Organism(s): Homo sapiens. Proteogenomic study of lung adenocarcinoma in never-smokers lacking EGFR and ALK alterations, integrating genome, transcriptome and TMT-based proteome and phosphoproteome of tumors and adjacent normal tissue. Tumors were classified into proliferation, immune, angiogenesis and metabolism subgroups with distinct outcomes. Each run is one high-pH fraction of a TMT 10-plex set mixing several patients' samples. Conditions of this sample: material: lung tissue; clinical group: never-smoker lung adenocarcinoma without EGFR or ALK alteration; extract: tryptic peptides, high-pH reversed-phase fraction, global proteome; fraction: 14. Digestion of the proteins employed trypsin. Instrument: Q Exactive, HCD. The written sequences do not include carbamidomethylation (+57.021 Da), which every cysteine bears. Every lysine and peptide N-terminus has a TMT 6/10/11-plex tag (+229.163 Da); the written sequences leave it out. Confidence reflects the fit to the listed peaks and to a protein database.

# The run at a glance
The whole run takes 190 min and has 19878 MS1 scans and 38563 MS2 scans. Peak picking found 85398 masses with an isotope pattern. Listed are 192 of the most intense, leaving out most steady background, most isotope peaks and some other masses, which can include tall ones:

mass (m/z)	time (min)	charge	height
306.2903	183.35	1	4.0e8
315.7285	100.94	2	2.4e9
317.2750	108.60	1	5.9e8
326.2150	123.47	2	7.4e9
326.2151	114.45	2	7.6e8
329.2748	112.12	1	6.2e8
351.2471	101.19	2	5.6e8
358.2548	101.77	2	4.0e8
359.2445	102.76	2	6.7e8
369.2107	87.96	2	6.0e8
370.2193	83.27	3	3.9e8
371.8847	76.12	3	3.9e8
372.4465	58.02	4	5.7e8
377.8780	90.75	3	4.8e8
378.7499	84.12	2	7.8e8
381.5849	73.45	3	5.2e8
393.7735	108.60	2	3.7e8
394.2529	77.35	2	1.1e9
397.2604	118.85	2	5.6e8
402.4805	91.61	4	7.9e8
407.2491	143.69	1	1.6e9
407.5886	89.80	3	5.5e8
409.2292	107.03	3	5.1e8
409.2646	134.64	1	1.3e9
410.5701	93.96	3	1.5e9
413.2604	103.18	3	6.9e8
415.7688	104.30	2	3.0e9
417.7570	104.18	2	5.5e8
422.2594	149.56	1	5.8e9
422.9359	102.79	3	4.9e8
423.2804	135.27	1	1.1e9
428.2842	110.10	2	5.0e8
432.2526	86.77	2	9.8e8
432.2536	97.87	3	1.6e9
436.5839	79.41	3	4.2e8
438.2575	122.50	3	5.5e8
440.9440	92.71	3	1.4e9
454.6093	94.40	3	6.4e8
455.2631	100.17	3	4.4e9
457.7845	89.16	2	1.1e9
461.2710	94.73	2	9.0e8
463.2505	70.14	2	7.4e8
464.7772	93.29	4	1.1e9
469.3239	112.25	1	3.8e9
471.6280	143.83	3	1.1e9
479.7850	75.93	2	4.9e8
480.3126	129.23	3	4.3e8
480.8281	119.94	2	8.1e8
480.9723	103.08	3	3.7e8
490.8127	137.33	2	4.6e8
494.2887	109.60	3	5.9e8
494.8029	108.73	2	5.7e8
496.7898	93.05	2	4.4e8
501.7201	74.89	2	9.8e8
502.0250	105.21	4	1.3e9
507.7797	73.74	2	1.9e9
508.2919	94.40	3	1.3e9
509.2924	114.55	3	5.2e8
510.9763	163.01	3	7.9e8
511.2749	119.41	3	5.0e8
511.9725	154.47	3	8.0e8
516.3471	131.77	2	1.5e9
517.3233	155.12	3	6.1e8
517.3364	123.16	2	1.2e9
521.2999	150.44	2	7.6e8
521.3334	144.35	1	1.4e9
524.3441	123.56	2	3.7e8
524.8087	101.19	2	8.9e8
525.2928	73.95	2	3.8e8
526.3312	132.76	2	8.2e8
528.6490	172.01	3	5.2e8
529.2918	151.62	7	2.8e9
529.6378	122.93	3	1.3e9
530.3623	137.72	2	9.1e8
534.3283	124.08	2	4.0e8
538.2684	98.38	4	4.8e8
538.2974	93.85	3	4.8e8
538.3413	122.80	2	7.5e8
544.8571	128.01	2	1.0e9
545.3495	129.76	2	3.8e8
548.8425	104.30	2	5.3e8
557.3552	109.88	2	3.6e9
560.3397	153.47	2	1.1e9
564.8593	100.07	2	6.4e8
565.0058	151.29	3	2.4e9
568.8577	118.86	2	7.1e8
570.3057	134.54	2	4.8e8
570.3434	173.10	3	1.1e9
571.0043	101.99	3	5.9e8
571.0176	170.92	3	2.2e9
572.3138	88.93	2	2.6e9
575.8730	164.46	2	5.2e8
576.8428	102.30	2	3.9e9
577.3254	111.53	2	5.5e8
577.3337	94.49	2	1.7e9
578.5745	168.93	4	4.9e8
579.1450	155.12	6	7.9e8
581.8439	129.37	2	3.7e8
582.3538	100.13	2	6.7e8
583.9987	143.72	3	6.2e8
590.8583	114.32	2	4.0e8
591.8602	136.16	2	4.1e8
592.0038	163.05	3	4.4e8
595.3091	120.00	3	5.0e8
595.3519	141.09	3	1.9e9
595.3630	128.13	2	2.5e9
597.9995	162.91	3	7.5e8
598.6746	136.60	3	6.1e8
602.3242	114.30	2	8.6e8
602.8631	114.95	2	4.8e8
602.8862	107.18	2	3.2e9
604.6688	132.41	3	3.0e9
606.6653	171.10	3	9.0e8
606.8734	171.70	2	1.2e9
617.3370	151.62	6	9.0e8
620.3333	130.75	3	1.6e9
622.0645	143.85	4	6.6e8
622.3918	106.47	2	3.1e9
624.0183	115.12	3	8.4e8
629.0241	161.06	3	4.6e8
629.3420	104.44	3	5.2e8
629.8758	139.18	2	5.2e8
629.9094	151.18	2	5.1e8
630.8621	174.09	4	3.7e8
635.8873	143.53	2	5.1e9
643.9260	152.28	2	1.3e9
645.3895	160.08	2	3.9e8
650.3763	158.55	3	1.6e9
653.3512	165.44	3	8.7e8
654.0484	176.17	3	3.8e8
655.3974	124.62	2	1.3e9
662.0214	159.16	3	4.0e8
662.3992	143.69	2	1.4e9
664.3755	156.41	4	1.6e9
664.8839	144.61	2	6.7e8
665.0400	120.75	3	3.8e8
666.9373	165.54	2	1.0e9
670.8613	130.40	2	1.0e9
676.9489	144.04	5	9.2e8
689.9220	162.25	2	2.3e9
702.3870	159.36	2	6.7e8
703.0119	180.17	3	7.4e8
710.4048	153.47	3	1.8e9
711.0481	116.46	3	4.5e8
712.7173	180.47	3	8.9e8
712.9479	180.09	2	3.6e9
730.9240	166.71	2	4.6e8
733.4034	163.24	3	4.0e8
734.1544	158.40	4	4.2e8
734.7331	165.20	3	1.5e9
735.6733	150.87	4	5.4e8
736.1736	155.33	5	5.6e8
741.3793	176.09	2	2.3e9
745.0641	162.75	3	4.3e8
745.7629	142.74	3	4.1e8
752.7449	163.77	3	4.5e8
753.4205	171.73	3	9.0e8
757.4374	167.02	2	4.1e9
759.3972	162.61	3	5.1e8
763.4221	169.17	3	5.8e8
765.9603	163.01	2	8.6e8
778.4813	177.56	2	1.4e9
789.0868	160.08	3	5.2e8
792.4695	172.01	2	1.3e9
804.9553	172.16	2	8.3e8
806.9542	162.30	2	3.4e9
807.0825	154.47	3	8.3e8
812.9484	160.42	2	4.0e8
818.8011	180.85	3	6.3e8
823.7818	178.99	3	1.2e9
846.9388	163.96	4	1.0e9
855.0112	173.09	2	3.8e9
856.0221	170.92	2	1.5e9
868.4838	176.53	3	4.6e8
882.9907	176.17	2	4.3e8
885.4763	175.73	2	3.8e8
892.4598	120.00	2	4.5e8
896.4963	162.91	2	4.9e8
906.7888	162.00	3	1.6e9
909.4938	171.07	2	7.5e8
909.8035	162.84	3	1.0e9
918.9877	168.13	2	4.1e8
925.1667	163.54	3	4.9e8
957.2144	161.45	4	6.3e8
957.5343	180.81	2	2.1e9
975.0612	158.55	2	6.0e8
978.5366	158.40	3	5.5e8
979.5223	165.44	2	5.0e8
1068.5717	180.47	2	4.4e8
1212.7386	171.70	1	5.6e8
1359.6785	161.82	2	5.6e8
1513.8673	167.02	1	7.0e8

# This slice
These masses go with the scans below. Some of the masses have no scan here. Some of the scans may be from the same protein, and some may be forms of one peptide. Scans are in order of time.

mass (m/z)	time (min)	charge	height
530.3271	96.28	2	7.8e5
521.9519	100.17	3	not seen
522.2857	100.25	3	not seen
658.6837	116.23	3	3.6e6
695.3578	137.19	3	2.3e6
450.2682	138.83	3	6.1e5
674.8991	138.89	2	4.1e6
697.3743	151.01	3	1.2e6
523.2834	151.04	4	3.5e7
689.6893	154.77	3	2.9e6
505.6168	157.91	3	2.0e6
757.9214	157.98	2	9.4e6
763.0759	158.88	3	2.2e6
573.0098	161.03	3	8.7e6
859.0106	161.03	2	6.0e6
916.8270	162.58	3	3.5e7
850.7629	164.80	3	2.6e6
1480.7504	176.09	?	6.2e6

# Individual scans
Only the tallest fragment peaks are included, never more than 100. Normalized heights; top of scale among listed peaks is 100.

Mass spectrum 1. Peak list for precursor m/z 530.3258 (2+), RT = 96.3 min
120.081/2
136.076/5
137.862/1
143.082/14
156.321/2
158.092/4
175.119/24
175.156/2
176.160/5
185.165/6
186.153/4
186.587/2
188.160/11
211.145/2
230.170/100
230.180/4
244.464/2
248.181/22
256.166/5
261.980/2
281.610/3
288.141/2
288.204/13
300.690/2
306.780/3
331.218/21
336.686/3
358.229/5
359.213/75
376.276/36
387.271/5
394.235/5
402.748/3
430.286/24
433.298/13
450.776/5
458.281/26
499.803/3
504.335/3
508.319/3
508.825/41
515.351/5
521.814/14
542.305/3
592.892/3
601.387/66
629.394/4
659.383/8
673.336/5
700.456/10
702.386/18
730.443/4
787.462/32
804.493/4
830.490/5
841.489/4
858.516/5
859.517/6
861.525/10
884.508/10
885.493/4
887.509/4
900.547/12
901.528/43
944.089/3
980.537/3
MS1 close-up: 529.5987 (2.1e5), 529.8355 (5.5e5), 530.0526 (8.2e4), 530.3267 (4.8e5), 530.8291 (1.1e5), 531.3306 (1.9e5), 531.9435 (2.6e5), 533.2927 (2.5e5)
Match: unidentified

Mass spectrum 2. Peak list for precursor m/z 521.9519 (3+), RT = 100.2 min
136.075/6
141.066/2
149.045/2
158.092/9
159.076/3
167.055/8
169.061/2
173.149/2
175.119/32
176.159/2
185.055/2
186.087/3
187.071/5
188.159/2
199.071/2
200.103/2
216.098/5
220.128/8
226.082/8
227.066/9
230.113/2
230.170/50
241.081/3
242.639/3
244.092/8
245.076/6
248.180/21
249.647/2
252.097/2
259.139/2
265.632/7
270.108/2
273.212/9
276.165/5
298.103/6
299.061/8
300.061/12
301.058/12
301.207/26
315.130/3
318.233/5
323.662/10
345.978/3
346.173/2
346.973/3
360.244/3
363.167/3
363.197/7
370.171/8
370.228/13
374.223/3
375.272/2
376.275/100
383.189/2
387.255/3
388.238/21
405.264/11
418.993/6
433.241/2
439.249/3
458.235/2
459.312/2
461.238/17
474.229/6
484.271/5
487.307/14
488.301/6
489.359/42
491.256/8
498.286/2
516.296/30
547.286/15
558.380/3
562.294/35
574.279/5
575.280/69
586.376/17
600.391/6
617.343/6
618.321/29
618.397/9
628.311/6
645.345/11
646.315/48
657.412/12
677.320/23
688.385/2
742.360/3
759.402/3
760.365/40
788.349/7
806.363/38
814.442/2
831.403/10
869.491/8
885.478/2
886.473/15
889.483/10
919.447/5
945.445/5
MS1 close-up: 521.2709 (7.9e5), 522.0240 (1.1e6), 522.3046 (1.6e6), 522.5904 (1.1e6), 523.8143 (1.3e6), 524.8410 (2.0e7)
Match: ASQEDANEIK isolated at M+1
Estimated probability: 99%
Protein: E3 ubiquitin-protein ligase BRE1A (RNF20, Q5VTR2)
Assignments: 376.275 = y(1); 230.170 = whole tag; 489.359 = y(2); 760.365 = b(5); 516.296 = b(3); 301.207 = b(1); 388.238 = b(2); 370.228 = b(2)-18; 645.345 = b(4); 831.403 = b(6); 618.397 = y(3); 273.212 = a(1); 600.391 = y(3)-18; 628.311 = b(4)-17; 617.343 = a(4); 488.301 = a(3); 945.445 = b(7); 315.130 = int ANE; 742.360 = b(5)-18; 360.244 = a(2); 498.286 = b(3)-18

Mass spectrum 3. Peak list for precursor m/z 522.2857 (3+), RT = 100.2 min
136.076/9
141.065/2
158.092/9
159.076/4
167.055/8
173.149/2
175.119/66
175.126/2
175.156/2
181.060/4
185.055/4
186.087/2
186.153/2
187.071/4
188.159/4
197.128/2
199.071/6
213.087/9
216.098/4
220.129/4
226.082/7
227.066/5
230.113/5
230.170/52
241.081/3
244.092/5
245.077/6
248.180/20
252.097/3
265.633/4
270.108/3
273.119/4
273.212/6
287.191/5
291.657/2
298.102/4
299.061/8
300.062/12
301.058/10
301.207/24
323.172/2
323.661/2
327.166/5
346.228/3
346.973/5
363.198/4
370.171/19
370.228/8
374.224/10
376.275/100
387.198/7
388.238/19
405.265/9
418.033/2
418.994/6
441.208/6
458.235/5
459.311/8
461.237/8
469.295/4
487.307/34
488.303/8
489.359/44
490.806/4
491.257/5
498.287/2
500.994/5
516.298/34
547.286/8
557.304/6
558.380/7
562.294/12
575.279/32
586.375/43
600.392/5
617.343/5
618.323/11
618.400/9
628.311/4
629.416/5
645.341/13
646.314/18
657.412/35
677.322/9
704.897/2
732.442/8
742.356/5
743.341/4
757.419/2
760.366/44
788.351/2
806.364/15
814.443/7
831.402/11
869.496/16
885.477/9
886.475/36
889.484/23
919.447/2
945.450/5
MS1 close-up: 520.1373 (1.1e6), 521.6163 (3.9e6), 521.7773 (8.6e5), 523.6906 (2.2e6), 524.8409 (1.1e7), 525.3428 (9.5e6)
Match: ASQEDANEIK isolated at M+2
Estimated probability: 99%
Protein: E3 ubiquitin-protein ligase BRE1A (RNF20, Q5VTR2)
Assignments: 376.275 = y(1); 230.170 = whole tag; 760.366 = b(5); 489.359 = y(2); 516.298 = b(3); 301.207 = b(1); 388.238 = b(2); 645.341 = b(4); 831.402 = b(6); 618.400 = y(3); 370.228 = b(2)-18; 488.303 = a(3); 732.442 = y(4); 273.212 = a(1); 600.392 = y(3)-18; 617.343 = a(4); 945.450 = b(7); 742.356 = b(5)-18; 743.341 = b(5)-17; 628.311 = b(4)-17; 498.287 = b(3)-18

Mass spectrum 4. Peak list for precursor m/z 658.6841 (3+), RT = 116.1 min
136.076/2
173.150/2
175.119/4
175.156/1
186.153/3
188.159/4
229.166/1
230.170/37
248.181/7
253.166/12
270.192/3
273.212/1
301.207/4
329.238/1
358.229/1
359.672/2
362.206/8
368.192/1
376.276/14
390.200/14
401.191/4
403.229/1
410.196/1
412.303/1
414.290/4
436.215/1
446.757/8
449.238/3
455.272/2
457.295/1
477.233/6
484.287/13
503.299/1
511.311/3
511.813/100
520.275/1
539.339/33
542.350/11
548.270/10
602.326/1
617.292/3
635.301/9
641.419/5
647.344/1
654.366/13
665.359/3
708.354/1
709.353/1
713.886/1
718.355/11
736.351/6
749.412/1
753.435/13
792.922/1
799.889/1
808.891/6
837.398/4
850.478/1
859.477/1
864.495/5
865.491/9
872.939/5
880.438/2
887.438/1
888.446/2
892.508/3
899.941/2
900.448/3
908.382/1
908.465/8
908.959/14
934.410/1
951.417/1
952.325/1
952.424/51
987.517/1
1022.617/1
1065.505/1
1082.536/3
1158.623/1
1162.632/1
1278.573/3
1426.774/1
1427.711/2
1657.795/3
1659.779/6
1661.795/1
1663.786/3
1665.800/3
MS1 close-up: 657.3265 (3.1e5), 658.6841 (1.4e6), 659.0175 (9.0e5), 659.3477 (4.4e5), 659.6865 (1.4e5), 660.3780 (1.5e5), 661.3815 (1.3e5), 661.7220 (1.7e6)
Match: CSASTTDLRVDYK
Estimated probability: 99%
Protein: F-BAR domain only protein 2 (FCHO2, Q0JRZ9)
Assignments: 511.813 = y(6)^2; 952.424 = b(7); 230.170 = whole tag; 539.339 = y(2); 390.200 = b(1); 376.276 = y(1); 654.366 = y(3); 753.435 = y(4); 484.287 = int DLRV; 718.355 = b(11)^2; 548.270 = b(3); 635.301 = b(4); 362.206 = a(1); 446.757 = y(5)-17^2; 477.233 = b(2); 736.351 = b(5); 837.398 = b(6); 449.238 = a(2); 892.508 = y(5)-17; 270.192 = int LR; 617.292 = b(4)-18; 455.272 = y(5)^2; 136.076 = imm(Y); 934.410 = b(7)-18; 520.275 = a(3); 792.922 = y(12)^2; 503.299 = y(6)-17^2; 749.412 = y(11)^2; 1022.617 = y(6); 1065.505 = b(8); 1426.774 = y(10); 709.353 = b(11)-18^2; 708.354 = a(5); 713.886 = y(10)^2; 987.517 = parent^2; 799.889 = b(12)^2

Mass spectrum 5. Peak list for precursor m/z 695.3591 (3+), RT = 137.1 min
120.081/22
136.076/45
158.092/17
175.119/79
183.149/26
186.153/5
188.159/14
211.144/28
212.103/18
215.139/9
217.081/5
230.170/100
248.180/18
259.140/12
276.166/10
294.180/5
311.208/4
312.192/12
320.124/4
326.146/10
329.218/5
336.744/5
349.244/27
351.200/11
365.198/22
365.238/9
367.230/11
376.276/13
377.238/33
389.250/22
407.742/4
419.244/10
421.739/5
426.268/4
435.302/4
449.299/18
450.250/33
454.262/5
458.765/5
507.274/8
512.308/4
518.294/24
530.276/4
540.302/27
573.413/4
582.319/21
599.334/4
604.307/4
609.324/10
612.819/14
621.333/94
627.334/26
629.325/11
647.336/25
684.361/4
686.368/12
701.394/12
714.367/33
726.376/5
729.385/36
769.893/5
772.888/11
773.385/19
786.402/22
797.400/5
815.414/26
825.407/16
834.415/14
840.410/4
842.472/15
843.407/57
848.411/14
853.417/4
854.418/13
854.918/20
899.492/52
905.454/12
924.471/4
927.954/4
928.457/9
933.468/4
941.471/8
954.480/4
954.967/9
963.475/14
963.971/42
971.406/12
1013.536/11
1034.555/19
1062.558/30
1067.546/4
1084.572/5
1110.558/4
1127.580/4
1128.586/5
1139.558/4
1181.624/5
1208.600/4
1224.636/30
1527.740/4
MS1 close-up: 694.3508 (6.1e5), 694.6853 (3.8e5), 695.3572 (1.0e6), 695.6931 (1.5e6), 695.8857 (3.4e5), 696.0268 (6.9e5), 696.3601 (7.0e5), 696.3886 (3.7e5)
Match: FYSSEPNNLREELTR
Estimated probability: 99%
Protein: Band 4.1-like protein 5 (EPB41L5, Q9HCM4)
Assignments: 230.170 = whole tag; 621.333 = y(10)^2; 175.119 = y(1); 843.407 = b(5); 899.492 = y(7)-17; 136.076 = imm(Y); 450.250 = y(7)-17^2; 714.367 = b(4); 377.238 = b(1); 1224.636 = y(10)-17; 349.244 = a(1); 540.302 = b(2); 815.414 = a(5); 627.334 = b(3); 647.336 = y(5); 518.294 = y(4); 389.250 = y(3); 120.081 = imm(F); 854.918 = y(14)^2 13C; 773.385 = y(13)^2 13C; 212.103 = int PN; 158.092 = y(1)-17; 612.819 = y(10)-17^2; 848.411 = b(12)^2; 854.418 = y(14)^2; 686.368 = a(4); 259.140 = y(2)-17; 772.888 = y(13)^2; 629.325 = y(5)-18; 1013.536 = y(8)-17; 326.146 = int PNN; 276.166 = y(2); 609.324 = b(3)-18; 215.139 = int LT; 507.274 = y(8)-17^2; 1128.586 = y(9)-17 13C; 217.081 = int SE; 458.765 = y(7)^2; 1127.580 = y(9)-17; 512.308 = a(2); 1527.740 = y(13)-17; 599.334 = a(3)

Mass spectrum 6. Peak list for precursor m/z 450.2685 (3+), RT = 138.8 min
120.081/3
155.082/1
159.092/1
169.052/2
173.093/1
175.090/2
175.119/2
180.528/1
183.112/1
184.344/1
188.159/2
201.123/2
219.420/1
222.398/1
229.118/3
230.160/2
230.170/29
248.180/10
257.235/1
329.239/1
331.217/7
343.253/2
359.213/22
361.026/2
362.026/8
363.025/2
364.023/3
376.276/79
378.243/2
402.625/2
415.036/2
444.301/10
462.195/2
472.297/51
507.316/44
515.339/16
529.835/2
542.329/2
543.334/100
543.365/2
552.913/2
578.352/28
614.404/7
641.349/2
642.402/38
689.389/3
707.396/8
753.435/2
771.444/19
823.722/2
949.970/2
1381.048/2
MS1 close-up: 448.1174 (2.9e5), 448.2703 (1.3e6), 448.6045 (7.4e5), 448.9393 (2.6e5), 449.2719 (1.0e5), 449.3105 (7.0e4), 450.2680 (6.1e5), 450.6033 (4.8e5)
Match: ELAVEAMK
Estimated probability: 99%
Protein: Filamin-binding LIM protein 1 (FBLIM1, Q8WUP2)
Assignments: 543.334 = b(3); 376.276 = y(1); 472.297 = b(2); 507.316 = y(2); 642.402 = b(4); 230.170 = whole tag; 578.352 = y(3); 359.213 = b(1); 771.444 = b(5); 515.339 = a(3); 444.301 = a(2); 707.396 = y(4); 331.217 = a(1); 614.404 = a(4); 689.389 = y(4)-18; 229.118 = int VE; 753.435 = b(5)-18; 201.123 = int VE-28

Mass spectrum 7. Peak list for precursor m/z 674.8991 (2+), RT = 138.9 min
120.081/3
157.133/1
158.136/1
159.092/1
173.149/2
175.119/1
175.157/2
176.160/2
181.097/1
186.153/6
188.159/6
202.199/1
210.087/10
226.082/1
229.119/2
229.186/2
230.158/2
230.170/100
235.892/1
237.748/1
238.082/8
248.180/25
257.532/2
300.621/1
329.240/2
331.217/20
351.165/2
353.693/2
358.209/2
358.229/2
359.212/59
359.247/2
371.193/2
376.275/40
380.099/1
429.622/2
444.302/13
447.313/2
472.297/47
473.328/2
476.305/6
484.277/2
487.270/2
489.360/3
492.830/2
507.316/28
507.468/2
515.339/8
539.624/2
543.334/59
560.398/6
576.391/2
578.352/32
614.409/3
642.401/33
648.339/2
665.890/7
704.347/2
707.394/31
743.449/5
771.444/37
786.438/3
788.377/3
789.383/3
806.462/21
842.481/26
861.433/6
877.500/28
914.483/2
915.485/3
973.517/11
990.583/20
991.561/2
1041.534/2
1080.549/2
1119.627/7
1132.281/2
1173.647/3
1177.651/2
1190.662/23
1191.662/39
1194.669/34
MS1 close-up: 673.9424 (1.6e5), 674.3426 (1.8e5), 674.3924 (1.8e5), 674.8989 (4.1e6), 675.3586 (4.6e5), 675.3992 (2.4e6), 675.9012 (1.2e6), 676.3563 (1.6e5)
Same neutral mass as scan 6, at another charge and at about the same time. Shared peaks include scan 6's b(2), b(3), b(4), b(5), y(1), y(2), y(3) and y(4).
Match: ELAVEAMK
Estimated probability: 99%
Protein: Filamin-binding LIM protein 1 (FBLIM1, Q8WUP2)
Assignments: 230.170 = whole tag; 543.334 = b(3); 359.212 = b(1); 472.297 = b(2); 376.275 = y(1); 771.444 = b(5); 642.401 = b(4); 578.352 = y(3); 707.394 = y(4); 507.316 = y(2); 877.500 = y(6); 842.481 = b(6); 806.462 = y(5); 990.583 = y(7); 331.217 = a(1); 444.302 = a(2); 973.517 = b(7); 515.339 = a(3); 665.890 = parent-18^2; 743.449 = a(5); 614.409 = a(4); 359.247 = y(1)-17; 229.119 = int VE; 371.193 = int AVEA

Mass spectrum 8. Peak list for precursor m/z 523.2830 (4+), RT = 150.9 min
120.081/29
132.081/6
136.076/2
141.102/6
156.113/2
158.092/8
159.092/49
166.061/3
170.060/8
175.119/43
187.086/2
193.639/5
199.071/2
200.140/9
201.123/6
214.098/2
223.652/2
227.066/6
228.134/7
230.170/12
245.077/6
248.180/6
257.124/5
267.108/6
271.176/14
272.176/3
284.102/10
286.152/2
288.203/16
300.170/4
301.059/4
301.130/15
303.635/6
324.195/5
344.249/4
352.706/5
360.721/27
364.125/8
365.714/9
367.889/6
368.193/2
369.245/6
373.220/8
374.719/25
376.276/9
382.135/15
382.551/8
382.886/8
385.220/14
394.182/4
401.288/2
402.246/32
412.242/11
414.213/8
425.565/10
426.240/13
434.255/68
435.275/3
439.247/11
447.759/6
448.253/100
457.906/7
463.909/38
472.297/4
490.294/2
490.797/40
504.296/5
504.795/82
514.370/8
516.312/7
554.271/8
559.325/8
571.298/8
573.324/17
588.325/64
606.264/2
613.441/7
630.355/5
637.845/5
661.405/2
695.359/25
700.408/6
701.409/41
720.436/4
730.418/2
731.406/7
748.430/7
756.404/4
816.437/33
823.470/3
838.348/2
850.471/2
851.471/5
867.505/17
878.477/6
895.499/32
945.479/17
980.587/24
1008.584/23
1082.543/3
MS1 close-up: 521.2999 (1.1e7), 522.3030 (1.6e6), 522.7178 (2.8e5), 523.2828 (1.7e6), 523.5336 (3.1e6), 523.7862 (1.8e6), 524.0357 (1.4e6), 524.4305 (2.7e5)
Match: RFNTFIHEDIWNIR
Estimated probability: 99%
Protein: Ribonuclease 4 (RNASE4, P34096)
Assignments: 448.253 = b(5)^2; 504.795 = b(6)^2; 588.325 = y(4); 159.092 = imm(W); 175.119 = y(1); 701.409 = y(5); 463.909 = b(9)^3; 816.437 = y(6); 895.499 = b(5); 402.246 = y(3); 120.081 = imm(F); 374.719 = b(4)^2; 695.359 = b(9)^2; 980.587 = a(6); 1008.584 = b(6); 573.324 = b(7)^2; 867.505 = a(5); 945.479 = y(7); 288.203 = y(2); 382.135 = int HED; 301.130 = int WN; 271.176 = y(2)-17; 385.220 = y(3)-17; 230.170 = whole tag; 439.247 = b(5)-18^2; 425.565 = b(8)^3; 200.140 = int NI-28; 365.714 = b(4)-18^2; 158.092 = y(1)-17; 414.213 = int IWN; 382.886 = b(7)^3 13C; 382.551 = b(7)^3; 364.125 = int HED-18; 571.298 = y(4)-17; 748.430 = b(4); 228.134 = int NI; 731.406 = b(4)-17; 516.312 = b(2)-17; 878.477 = b(5)-17; 267.108 = int HE; 245.077 = int ED; 227.066 = int ED-18; 193.639 = b(1)^2; 324.195 = b(3)^2; 637.845 = b(8)^2; 630.355 = b(3)-17; 720.436 = a(4); 300.170 = int IW; 272.176 = int IW-28; 1082.543 = y(8); 286.152 = y(4)-17^2; 730.418 = b(4)-18

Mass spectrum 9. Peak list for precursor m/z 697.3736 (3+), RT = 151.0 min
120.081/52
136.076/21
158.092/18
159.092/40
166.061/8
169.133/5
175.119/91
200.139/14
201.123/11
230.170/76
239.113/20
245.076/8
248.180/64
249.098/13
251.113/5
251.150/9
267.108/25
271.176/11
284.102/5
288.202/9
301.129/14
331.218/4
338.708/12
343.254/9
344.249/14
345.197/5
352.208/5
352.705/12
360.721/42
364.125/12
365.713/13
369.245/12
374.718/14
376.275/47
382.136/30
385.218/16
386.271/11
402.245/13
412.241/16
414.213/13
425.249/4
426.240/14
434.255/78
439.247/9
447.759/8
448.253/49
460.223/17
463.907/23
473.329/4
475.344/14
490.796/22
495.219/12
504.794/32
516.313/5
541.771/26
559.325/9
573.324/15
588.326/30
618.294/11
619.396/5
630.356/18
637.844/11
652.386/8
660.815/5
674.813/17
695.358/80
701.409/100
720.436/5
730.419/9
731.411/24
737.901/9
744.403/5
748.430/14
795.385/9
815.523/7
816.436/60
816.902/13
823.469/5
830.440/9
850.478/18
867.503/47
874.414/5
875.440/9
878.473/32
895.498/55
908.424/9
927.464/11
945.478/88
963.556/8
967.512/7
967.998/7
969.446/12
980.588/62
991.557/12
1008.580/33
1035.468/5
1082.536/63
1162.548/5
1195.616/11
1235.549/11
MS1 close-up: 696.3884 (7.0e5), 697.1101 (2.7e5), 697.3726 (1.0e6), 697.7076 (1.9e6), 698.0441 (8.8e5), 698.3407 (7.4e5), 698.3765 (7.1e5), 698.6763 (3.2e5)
The same neutral mass as scan 8, in a different charge state and at about the same time. Recurring here: scan 8's y(1), y(2), y(3), y(4), y(5), y(6), y(7) and y(8).
Match: RFNTFIHEDIWNIR
Estimated probability: 99%
Protein: Ribonuclease 4 (RNASE4, P34096)
Assignments: 701.409 = y(5); 175.119 = y(1); 945.478 = y(7); 695.358 = b(9)^2; 230.170 = whole tag; 1082.536 = y(8); 980.588 = a(6); 816.436 = y(6); 895.498 = b(5); 120.081 = imm(F); 448.253 = b(5)^2; 867.503 = a(5); 159.092 = imm(W); 1008.580 = b(6); 878.473 = b(5)-17; 504.794 = b(6)^2; 588.326 = y(4); 382.136 = int HED; 541.771 = y(8)^2; 267.108 = int HE; 239.113 = int HE-28; 630.356 = b(3)-17; 158.092 = y(1)-17; 385.218 = y(3)-17; 573.324 = b(7)^2; 374.718 = b(4)^2; 301.129 = int WN; 748.430 = b(4); 402.245 = y(3); 414.213 = int IWN; 249.098 = int HE-18; 365.713 = b(4)-18^2; 364.125 = int HED-18; 495.219 = int IHED; 991.557 = b(6)-17; 637.844 = b(8)^2; 386.271 = b(1); 1195.616 = y(9); 271.176 = y(2)-17; 927.464 = y(7)-18; 288.202 = y(2); 251.150 = int IH; 439.247 = b(5)-18^2; 730.419 = b(4)-18; 245.076 = int ED; 516.313 = b(2)-17; 720.436 = a(4)

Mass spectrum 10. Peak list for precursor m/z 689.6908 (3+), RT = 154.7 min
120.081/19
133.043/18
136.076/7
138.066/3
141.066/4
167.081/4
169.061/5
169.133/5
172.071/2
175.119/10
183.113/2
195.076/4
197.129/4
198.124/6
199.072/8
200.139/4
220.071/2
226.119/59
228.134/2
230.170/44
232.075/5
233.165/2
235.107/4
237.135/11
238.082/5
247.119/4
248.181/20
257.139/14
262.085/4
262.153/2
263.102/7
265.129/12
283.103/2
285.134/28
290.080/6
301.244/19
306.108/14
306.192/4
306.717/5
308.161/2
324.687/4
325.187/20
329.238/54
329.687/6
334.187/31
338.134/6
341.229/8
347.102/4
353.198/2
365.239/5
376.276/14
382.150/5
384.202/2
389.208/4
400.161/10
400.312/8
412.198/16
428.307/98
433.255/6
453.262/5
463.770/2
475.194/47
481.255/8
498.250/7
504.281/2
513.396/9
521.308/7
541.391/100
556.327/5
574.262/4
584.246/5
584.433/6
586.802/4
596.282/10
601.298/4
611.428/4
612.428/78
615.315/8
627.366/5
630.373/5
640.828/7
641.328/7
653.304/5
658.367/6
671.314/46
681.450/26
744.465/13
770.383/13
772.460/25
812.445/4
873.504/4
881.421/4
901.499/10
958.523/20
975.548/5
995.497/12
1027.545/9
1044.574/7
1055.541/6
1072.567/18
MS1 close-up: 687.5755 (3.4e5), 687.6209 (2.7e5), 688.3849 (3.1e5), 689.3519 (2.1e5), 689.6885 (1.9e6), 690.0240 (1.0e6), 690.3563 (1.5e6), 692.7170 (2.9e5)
Match: VVIACEGNPQVPVHFDG
Estimated probability: 99%
Protein: Ribonuclease 4 (RNASE4, P34096)
Assignments: 541.391 = b(3); 428.307 = b(2); 612.428 = b(4); 226.119 = int PQ; 329.238 = b(1); 475.194 = y(4); 671.314 = y(6); 230.170 = whole tag; 334.187 = int PVH; 285.134 = int HF; 772.460 = b(5); 325.187 = int PQV; 958.523 = b(7); 120.081 = imm(F); 301.244 = a(1); 133.043 = imm(C(cam)); 1072.567 = b(8); 257.139 = int HF-28; 770.383 = y(7); 744.465 = a(5); 995.497 = y(9); 237.135 = int VH; 596.282 = int PVHFD; 400.161 = int HFD; 901.499 = b(6); 513.396 = a(3); 481.255 = int PVHF; 400.312 = a(2); 263.102 = int FD; 498.250 = y(9)^2; 1044.574 = a(8); 521.308 = int PQVPV; 658.367 = int PQVPVH; 290.080 = int CE; 433.255 = int VPVH; 198.124 = int PQ-28; 584.433 = a(4); 338.134 = y(3); 1055.541 = b(8)-17; 232.075 = int AC; 653.304 = y(6)-18; 169.133 = int VP-28; 873.504 = a(6); 574.262 = y(5); 197.129 = int VP; 881.421 = y(8)-17; 235.107 = int FD-28; 262.085 = int CE-28; 347.102 = int CEG; 200.139 = int QV-28; 172.071 = int GN; 384.202 = int VHF; 228.134 = int QV

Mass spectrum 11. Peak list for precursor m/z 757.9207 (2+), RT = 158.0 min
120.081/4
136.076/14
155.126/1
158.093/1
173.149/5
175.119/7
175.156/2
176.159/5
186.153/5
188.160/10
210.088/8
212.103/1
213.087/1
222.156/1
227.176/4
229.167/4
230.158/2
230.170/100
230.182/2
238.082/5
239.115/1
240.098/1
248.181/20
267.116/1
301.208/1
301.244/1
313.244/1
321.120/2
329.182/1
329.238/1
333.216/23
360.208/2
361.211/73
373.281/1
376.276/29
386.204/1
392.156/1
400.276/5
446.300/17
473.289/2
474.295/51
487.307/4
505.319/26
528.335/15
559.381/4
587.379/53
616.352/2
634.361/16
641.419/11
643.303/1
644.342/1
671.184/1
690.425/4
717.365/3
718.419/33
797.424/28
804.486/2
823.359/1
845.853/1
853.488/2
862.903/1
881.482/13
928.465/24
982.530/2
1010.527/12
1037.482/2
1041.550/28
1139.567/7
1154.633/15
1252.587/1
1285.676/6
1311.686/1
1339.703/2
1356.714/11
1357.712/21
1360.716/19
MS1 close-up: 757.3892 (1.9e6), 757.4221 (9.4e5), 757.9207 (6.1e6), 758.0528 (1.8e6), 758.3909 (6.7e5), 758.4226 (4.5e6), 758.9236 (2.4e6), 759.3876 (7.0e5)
Match: MILMYEEK
Estimated probability: 99%
Protein: Allograft inflammatory factor 1 (AIF1, P55008)
Assignments: 230.170 = whole tag; 361.211 = b(1); 587.379 = b(3); 474.295 = b(2); 718.419 = b(4); 376.276 = y(1); 797.424 = y(4); 1041.550 = y(6); 505.319 = y(2); 928.465 = y(5); 333.216 = a(1); 446.300 = a(2); 634.361 = y(3); 1154.633 = y(7); 136.076 = imm(Y); 881.482 = b(5); 1010.527 = b(6); 1139.567 = b(7); 487.307 = y(2)-18; 559.381 = a(3); 690.425 = a(4); 227.176 = int IL; 616.352 = y(3)-18; 853.488 = a(5); 982.530 = a(6)
Likely also present: AVQLYQQTANVFENEER/3 at m/z 756.72, with 175.119 = y(1); 400.276 = b(2); 528.335 = b(3); 641.419 = b(4); 804.486 = b(5); 823.359 = y(6)

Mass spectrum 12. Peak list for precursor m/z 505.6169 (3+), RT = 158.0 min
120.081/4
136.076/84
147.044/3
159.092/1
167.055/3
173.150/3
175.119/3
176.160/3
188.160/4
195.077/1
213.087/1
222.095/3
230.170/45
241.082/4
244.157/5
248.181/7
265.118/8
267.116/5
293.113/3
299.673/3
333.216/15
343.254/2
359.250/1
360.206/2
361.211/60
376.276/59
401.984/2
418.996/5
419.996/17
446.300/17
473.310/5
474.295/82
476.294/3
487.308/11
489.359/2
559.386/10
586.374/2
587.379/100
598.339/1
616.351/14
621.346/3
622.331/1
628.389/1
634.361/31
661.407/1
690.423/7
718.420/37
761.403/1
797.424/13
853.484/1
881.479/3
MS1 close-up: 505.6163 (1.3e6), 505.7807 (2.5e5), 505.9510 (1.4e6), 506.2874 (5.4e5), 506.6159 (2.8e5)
The same neutral mass as scan 11, at another charge and at about the same time. Recurring here: scan 11's b(1), b(2), b(3), b(4), b(5), y(1), y(3) and y(4).
Match: MILMYEEK
Estimated probability: 99%
Protein: Allograft inflammatory factor 1 (AIF1, P55008)
Assignments: 587.379 = b(3); 136.076 = imm(Y); 474.295 = b(2); 361.211 = b(1); 376.276 = y(1); 230.170 = whole tag; 718.420 = b(4); 634.361 = y(3); 446.300 = a(2); 333.216 = a(1); 616.351 = y(3)-18; 797.424 = y(4); 487.308 = y(2)-18; 559.386 = a(3); 265.118 = int YE-28; 690.423 = a(4); 244.157 = y(2)-18^2; 293.113 = int YE; 881.479 = b(5); 359.250 = y(1)-17; 853.484 = a(5)

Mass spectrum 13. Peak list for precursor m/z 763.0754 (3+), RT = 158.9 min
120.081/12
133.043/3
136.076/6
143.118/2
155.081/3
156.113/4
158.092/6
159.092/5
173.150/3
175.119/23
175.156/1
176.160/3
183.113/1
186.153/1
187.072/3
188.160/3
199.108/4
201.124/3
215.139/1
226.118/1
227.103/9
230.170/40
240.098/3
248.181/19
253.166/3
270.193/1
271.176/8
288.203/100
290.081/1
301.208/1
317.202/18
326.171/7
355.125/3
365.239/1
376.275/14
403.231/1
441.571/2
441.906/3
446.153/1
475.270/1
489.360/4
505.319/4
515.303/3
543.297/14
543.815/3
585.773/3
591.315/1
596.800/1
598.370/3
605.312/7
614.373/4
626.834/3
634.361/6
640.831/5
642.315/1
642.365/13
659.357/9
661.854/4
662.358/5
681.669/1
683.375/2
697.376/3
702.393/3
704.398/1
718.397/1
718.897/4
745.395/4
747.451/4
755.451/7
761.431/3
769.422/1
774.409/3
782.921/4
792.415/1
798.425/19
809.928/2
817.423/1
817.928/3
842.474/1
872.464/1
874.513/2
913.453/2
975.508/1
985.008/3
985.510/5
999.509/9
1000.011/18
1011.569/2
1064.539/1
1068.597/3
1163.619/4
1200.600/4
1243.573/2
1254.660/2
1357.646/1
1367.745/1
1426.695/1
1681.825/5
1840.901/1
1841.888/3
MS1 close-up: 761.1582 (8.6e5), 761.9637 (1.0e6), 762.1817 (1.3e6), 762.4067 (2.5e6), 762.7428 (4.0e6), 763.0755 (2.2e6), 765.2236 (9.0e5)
Match: SPEVLSGGEDGAVRLWDLR isolated at M+2
Estimated probability: 99%
Protein: THO complex subunit 6 (THOC6, Q86W42)
Assignments: 288.203 = y(2); 230.170 = whole tag; 175.119 = y(1); 317.202 = b(1); 1000.011 = b(17)^2 13C; 543.297 = b(3); 642.365 = b(4); 999.509 = b(17)^2; 227.103 = int PE; 271.176 = y(2)-17; 755.451 = b(5); 326.171 = int PEV; 158.092 = y(1)-17; 159.092 = imm(W); 985.510 = y(18)^2 13C; 1200.600 = b(10); 199.108 = int PE-28; 614.373 = a(4); 702.393 = y(5); 985.008 = y(18)^2; 1068.597 = y(9)-17; 515.303 = a(3); 187.072 = int GE; 201.124 = int LS; 1011.569 = y(8)-17; 183.113 = int LS-18; 792.415 = b(14)^2; 842.474 = b(6); 1426.695 = y(13)-17; 270.193 = y(2)-18; 403.231 = y(3)

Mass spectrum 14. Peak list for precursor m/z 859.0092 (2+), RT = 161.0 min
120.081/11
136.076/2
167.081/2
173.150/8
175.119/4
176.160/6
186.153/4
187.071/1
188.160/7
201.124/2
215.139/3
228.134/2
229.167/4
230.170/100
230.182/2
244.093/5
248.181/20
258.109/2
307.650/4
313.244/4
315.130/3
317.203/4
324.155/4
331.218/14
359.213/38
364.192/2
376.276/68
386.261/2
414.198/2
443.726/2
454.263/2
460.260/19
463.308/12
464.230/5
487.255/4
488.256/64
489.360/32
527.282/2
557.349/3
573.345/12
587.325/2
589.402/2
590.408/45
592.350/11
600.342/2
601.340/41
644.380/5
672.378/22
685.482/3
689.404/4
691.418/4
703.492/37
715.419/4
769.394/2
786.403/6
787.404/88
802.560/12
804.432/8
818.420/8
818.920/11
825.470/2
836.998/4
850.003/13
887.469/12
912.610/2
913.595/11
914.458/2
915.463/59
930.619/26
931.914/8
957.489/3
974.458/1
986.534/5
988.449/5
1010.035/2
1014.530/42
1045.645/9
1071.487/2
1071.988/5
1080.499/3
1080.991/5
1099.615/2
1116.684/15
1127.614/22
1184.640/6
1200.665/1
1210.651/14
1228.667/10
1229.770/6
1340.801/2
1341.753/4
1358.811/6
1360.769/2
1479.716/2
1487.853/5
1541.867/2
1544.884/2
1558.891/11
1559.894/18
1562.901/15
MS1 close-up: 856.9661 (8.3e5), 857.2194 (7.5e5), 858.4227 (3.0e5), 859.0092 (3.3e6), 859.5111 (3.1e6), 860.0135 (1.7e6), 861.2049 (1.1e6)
Match: EELADQVLTLK
Estimated probability: 99%
Protein: E3 ubiquitin-protein ligase BRE1A (RNF20, Q5VTR2)
Assignments: 230.170 = whole tag; 787.404 = b(5); 376.276 = y(1); 488.256 = b(2); 915.463 = b(6); 590.408 = y(3); 1014.530 = b(7); 601.340 = b(3); 359.213 = b(1); 703.492 = y(4); 489.360 = y(2); 930.619 = y(6); 672.378 = b(4); 1127.614 = b(8); 460.260 = a(2); 1116.684 = y(8); 331.218 = a(1); 1210.651 = b(9)-18; 850.003 = parent-18^2; 802.560 = y(5); 887.469 = a(6); 573.345 = a(3); 913.595 = y(6)-17; 1228.667 = b(9); 1045.645 = y(7); 1358.811 = y(10); 1229.770 = y(9); 244.093 = int DQ; 986.534 = a(7); 644.380 = a(4); 1341.753 = b(10); 215.139 = int LT; 315.130 = int ADQ; 685.482 = y(4)-18; 912.610 = y(6)-18; 1099.615 = a(8); 769.394 = b(5)-18; 228.134 = int QV; 1340.801 = y(10)-18; 414.198 = int ADQV; 1200.665 = a(9); 187.071 = int AD

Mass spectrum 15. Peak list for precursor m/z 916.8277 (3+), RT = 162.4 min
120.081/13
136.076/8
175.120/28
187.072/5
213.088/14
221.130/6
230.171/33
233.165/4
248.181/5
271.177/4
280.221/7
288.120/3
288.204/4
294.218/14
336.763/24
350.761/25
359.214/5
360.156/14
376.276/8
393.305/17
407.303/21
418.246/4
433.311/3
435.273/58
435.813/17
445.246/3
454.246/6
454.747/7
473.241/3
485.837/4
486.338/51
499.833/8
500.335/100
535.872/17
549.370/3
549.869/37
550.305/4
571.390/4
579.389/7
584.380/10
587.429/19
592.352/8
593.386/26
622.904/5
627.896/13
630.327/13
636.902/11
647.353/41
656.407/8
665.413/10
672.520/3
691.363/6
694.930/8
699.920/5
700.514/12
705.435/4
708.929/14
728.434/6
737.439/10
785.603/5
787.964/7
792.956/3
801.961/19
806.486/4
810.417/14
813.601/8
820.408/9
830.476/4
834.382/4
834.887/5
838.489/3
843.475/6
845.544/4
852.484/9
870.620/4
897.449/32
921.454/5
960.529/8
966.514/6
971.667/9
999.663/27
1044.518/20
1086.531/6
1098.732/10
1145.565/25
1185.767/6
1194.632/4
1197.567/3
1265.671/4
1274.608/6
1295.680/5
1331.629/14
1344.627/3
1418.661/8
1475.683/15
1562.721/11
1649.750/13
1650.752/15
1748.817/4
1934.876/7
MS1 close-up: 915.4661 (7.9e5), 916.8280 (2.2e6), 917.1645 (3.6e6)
Match: KLIGEVSSGSGETFSYPDFLR isolated at M+1
Estimated probability: 99%
Protein: Allograft inflammatory factor 1 (AIF1, P55008)
Assignments: 500.335 = b(5)^2; 435.273 = y(3); 647.353 = y(5); 549.869 = b(6)^2; 230.171 = whole tag; 897.449 = y(7); 175.120 = y(1); 999.663 = b(5); 593.386 = b(7)^2; 1145.565 = y(9); 350.761 = b(2)^2; 407.303 = b(3)^2; 1044.518 = y(8); 801.961 = b(12)^2; 587.429 = b(1); 435.813 = b(4)^2; 1650.752 = y(15) 13C; 1475.683 = y(13); 360.156 = int PDF; 294.218 = b(1)^2; 1331.629 = y(11); 810.417 = y(6); 708.929 = b(10)^2; 213.088 = int PD; 120.081 = imm(F); 1649.750 = y(15); 630.327 = y(5)-17; 627.896 = b(8)-18^2; 700.514 = b(2); 1562.721 = y(14); 636.902 = b(8)^2; 665.413 = b(9)^2; 584.380 = b(7)-18^2; 1098.732 = b(6); 737.439 = b(11)^2; 971.667 = a(5); 852.484 = b(13)^2; 1418.661 = y(12); 960.529 = b(15)-18^2; 813.601 = b(3); 656.407 = b(9)-18^2; 136.076 = imm(Y); 1934.876 = y(18); 728.434 = b(11)-18^2; 843.475 = b(13)-18^2; 1274.608 = y(10); 1185.767 = b(7); 699.920 = b(10)-18^2; 785.603 = a(3); 187.072 = int GE; 550.305 = y(4); 1748.817 = y(16); 288.204 = y(2); 870.620 = b(4); 418.246 = y(3)-17; 271.177 = y(2)-17; 288.120 = int GET; 792.956 = b(12)-18^2; 473.241 = int PDFL; 672.520 = a(2)

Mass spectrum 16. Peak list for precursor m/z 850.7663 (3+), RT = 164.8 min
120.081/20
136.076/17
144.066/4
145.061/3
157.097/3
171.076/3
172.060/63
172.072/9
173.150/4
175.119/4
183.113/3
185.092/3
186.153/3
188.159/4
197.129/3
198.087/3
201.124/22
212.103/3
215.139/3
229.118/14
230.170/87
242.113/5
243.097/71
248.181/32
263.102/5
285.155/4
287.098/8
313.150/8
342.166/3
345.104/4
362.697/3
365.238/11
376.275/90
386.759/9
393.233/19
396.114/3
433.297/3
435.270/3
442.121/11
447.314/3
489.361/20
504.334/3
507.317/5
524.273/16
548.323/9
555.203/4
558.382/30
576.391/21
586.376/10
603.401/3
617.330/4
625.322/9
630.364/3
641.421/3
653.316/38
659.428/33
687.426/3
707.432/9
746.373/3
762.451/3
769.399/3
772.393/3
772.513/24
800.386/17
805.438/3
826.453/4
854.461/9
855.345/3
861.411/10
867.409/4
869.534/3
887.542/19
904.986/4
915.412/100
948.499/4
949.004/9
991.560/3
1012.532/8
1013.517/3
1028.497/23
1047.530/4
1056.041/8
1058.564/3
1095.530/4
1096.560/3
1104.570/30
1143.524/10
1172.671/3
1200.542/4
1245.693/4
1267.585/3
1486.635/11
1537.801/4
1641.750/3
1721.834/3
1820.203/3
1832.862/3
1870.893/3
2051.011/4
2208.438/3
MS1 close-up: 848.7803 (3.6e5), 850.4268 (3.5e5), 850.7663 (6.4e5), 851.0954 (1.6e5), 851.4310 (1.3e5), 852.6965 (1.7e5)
Match: YMEFDLN(deam)GNGDIDIM(ox)SLK
Estimated probability: 90%
Protein: Allograft inflammatory factor 1 (AIF1, P55008)
Assignments: 915.412 = b(5); 376.275 = y(1); 230.170 = whole tag; 653.316 = b(3); 659.428 = y(4)-64; 558.382 = y(3)-18; 772.513 = y(5)-64; 1028.497 = b(6); 576.391 = y(3); 489.361 = y(2); 120.081 = imm(F); 887.542 = y(6)-64; 393.233 = b(1); 800.386 = b(4); 136.076 = imm(Y); 524.273 = b(2); 365.238 = a(1); 1486.635 = b(11); 1143.524 = b(7); 625.322 = a(3); 287.098 = int N(deam)GN; 1200.542 = b(8); 1172.671 = y(9)-64; 772.393 = a(4)

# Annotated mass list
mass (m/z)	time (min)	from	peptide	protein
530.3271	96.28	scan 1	unknown	-
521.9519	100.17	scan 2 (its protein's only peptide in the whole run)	ASQEDANEIK isolated at M+1	RNF20 (rests on one peptide)
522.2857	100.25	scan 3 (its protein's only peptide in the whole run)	ASQEDANEIK isolated at M+2	RNF20 (rests on one peptide)
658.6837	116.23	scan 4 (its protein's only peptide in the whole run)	CSASTTDLRVDYK	FCHO2 (rests on one peptide)
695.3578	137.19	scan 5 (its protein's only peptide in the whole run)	FYSSEPNNLREELTR	EPB41L5 (rests on one peptide)
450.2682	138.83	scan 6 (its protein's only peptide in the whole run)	ELAVEAMK	FBLIM1 (rests on one peptide)
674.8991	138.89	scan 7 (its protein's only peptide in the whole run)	ELAVEAMK	FBLIM1 (rests on one peptide)
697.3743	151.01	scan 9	RFNTFIHEDIWNIR	RNASE4
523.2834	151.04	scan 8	RFNTFIHEDIWNIR	RNASE4
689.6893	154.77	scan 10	VVIACEGNPQVPVHFDG	RNASE4
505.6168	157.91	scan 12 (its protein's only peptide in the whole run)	MILMYEEK	AIF1 (rests on one peptide)
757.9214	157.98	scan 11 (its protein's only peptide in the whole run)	MILMYEEK	AIF1 (rests on one peptide)
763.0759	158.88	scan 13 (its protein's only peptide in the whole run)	SPEVLSGGEDGAVRLWDLR isolated at M+2	THOC6 (rests on one peptide)
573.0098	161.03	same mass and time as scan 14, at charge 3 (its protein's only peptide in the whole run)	EELADQVLTLK	RNF20 (rests on one peptide)
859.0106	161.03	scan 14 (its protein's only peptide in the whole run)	EELADQVLTLK	RNF20 (rests on one peptide)
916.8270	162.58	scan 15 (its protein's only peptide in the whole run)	KLIGEVSSGSGETFSYPDFLR isolated at M+1	AIF1 (rests on one peptide)
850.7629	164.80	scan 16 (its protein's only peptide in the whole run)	YMEFDLN(deam)GNGDIDIM(ox)SLK	AIF1 (rests on one peptide)
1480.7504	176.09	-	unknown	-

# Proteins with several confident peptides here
- Scans 2, 3 and 14: 2 peptides of E3 ubiquitin-protein ligase BRE1A (RNF20, Q5VTR2). These scans cover residues 552-561 and 782-792 of its 975 residues.
- Scans 8, 9 and 10: 2 peptides of Ribonuclease 4 (RNASE4, P34096). These scans cover residues 69-82 and 131-147 of its 147 residues.
- Scans 11, 12, 15 and 16: 3 peptides of Allograft inflammatory factor 1 (AIF1, P55008). These scans cover residues 54-71, 88-108 and 120-127 of its 147 residues.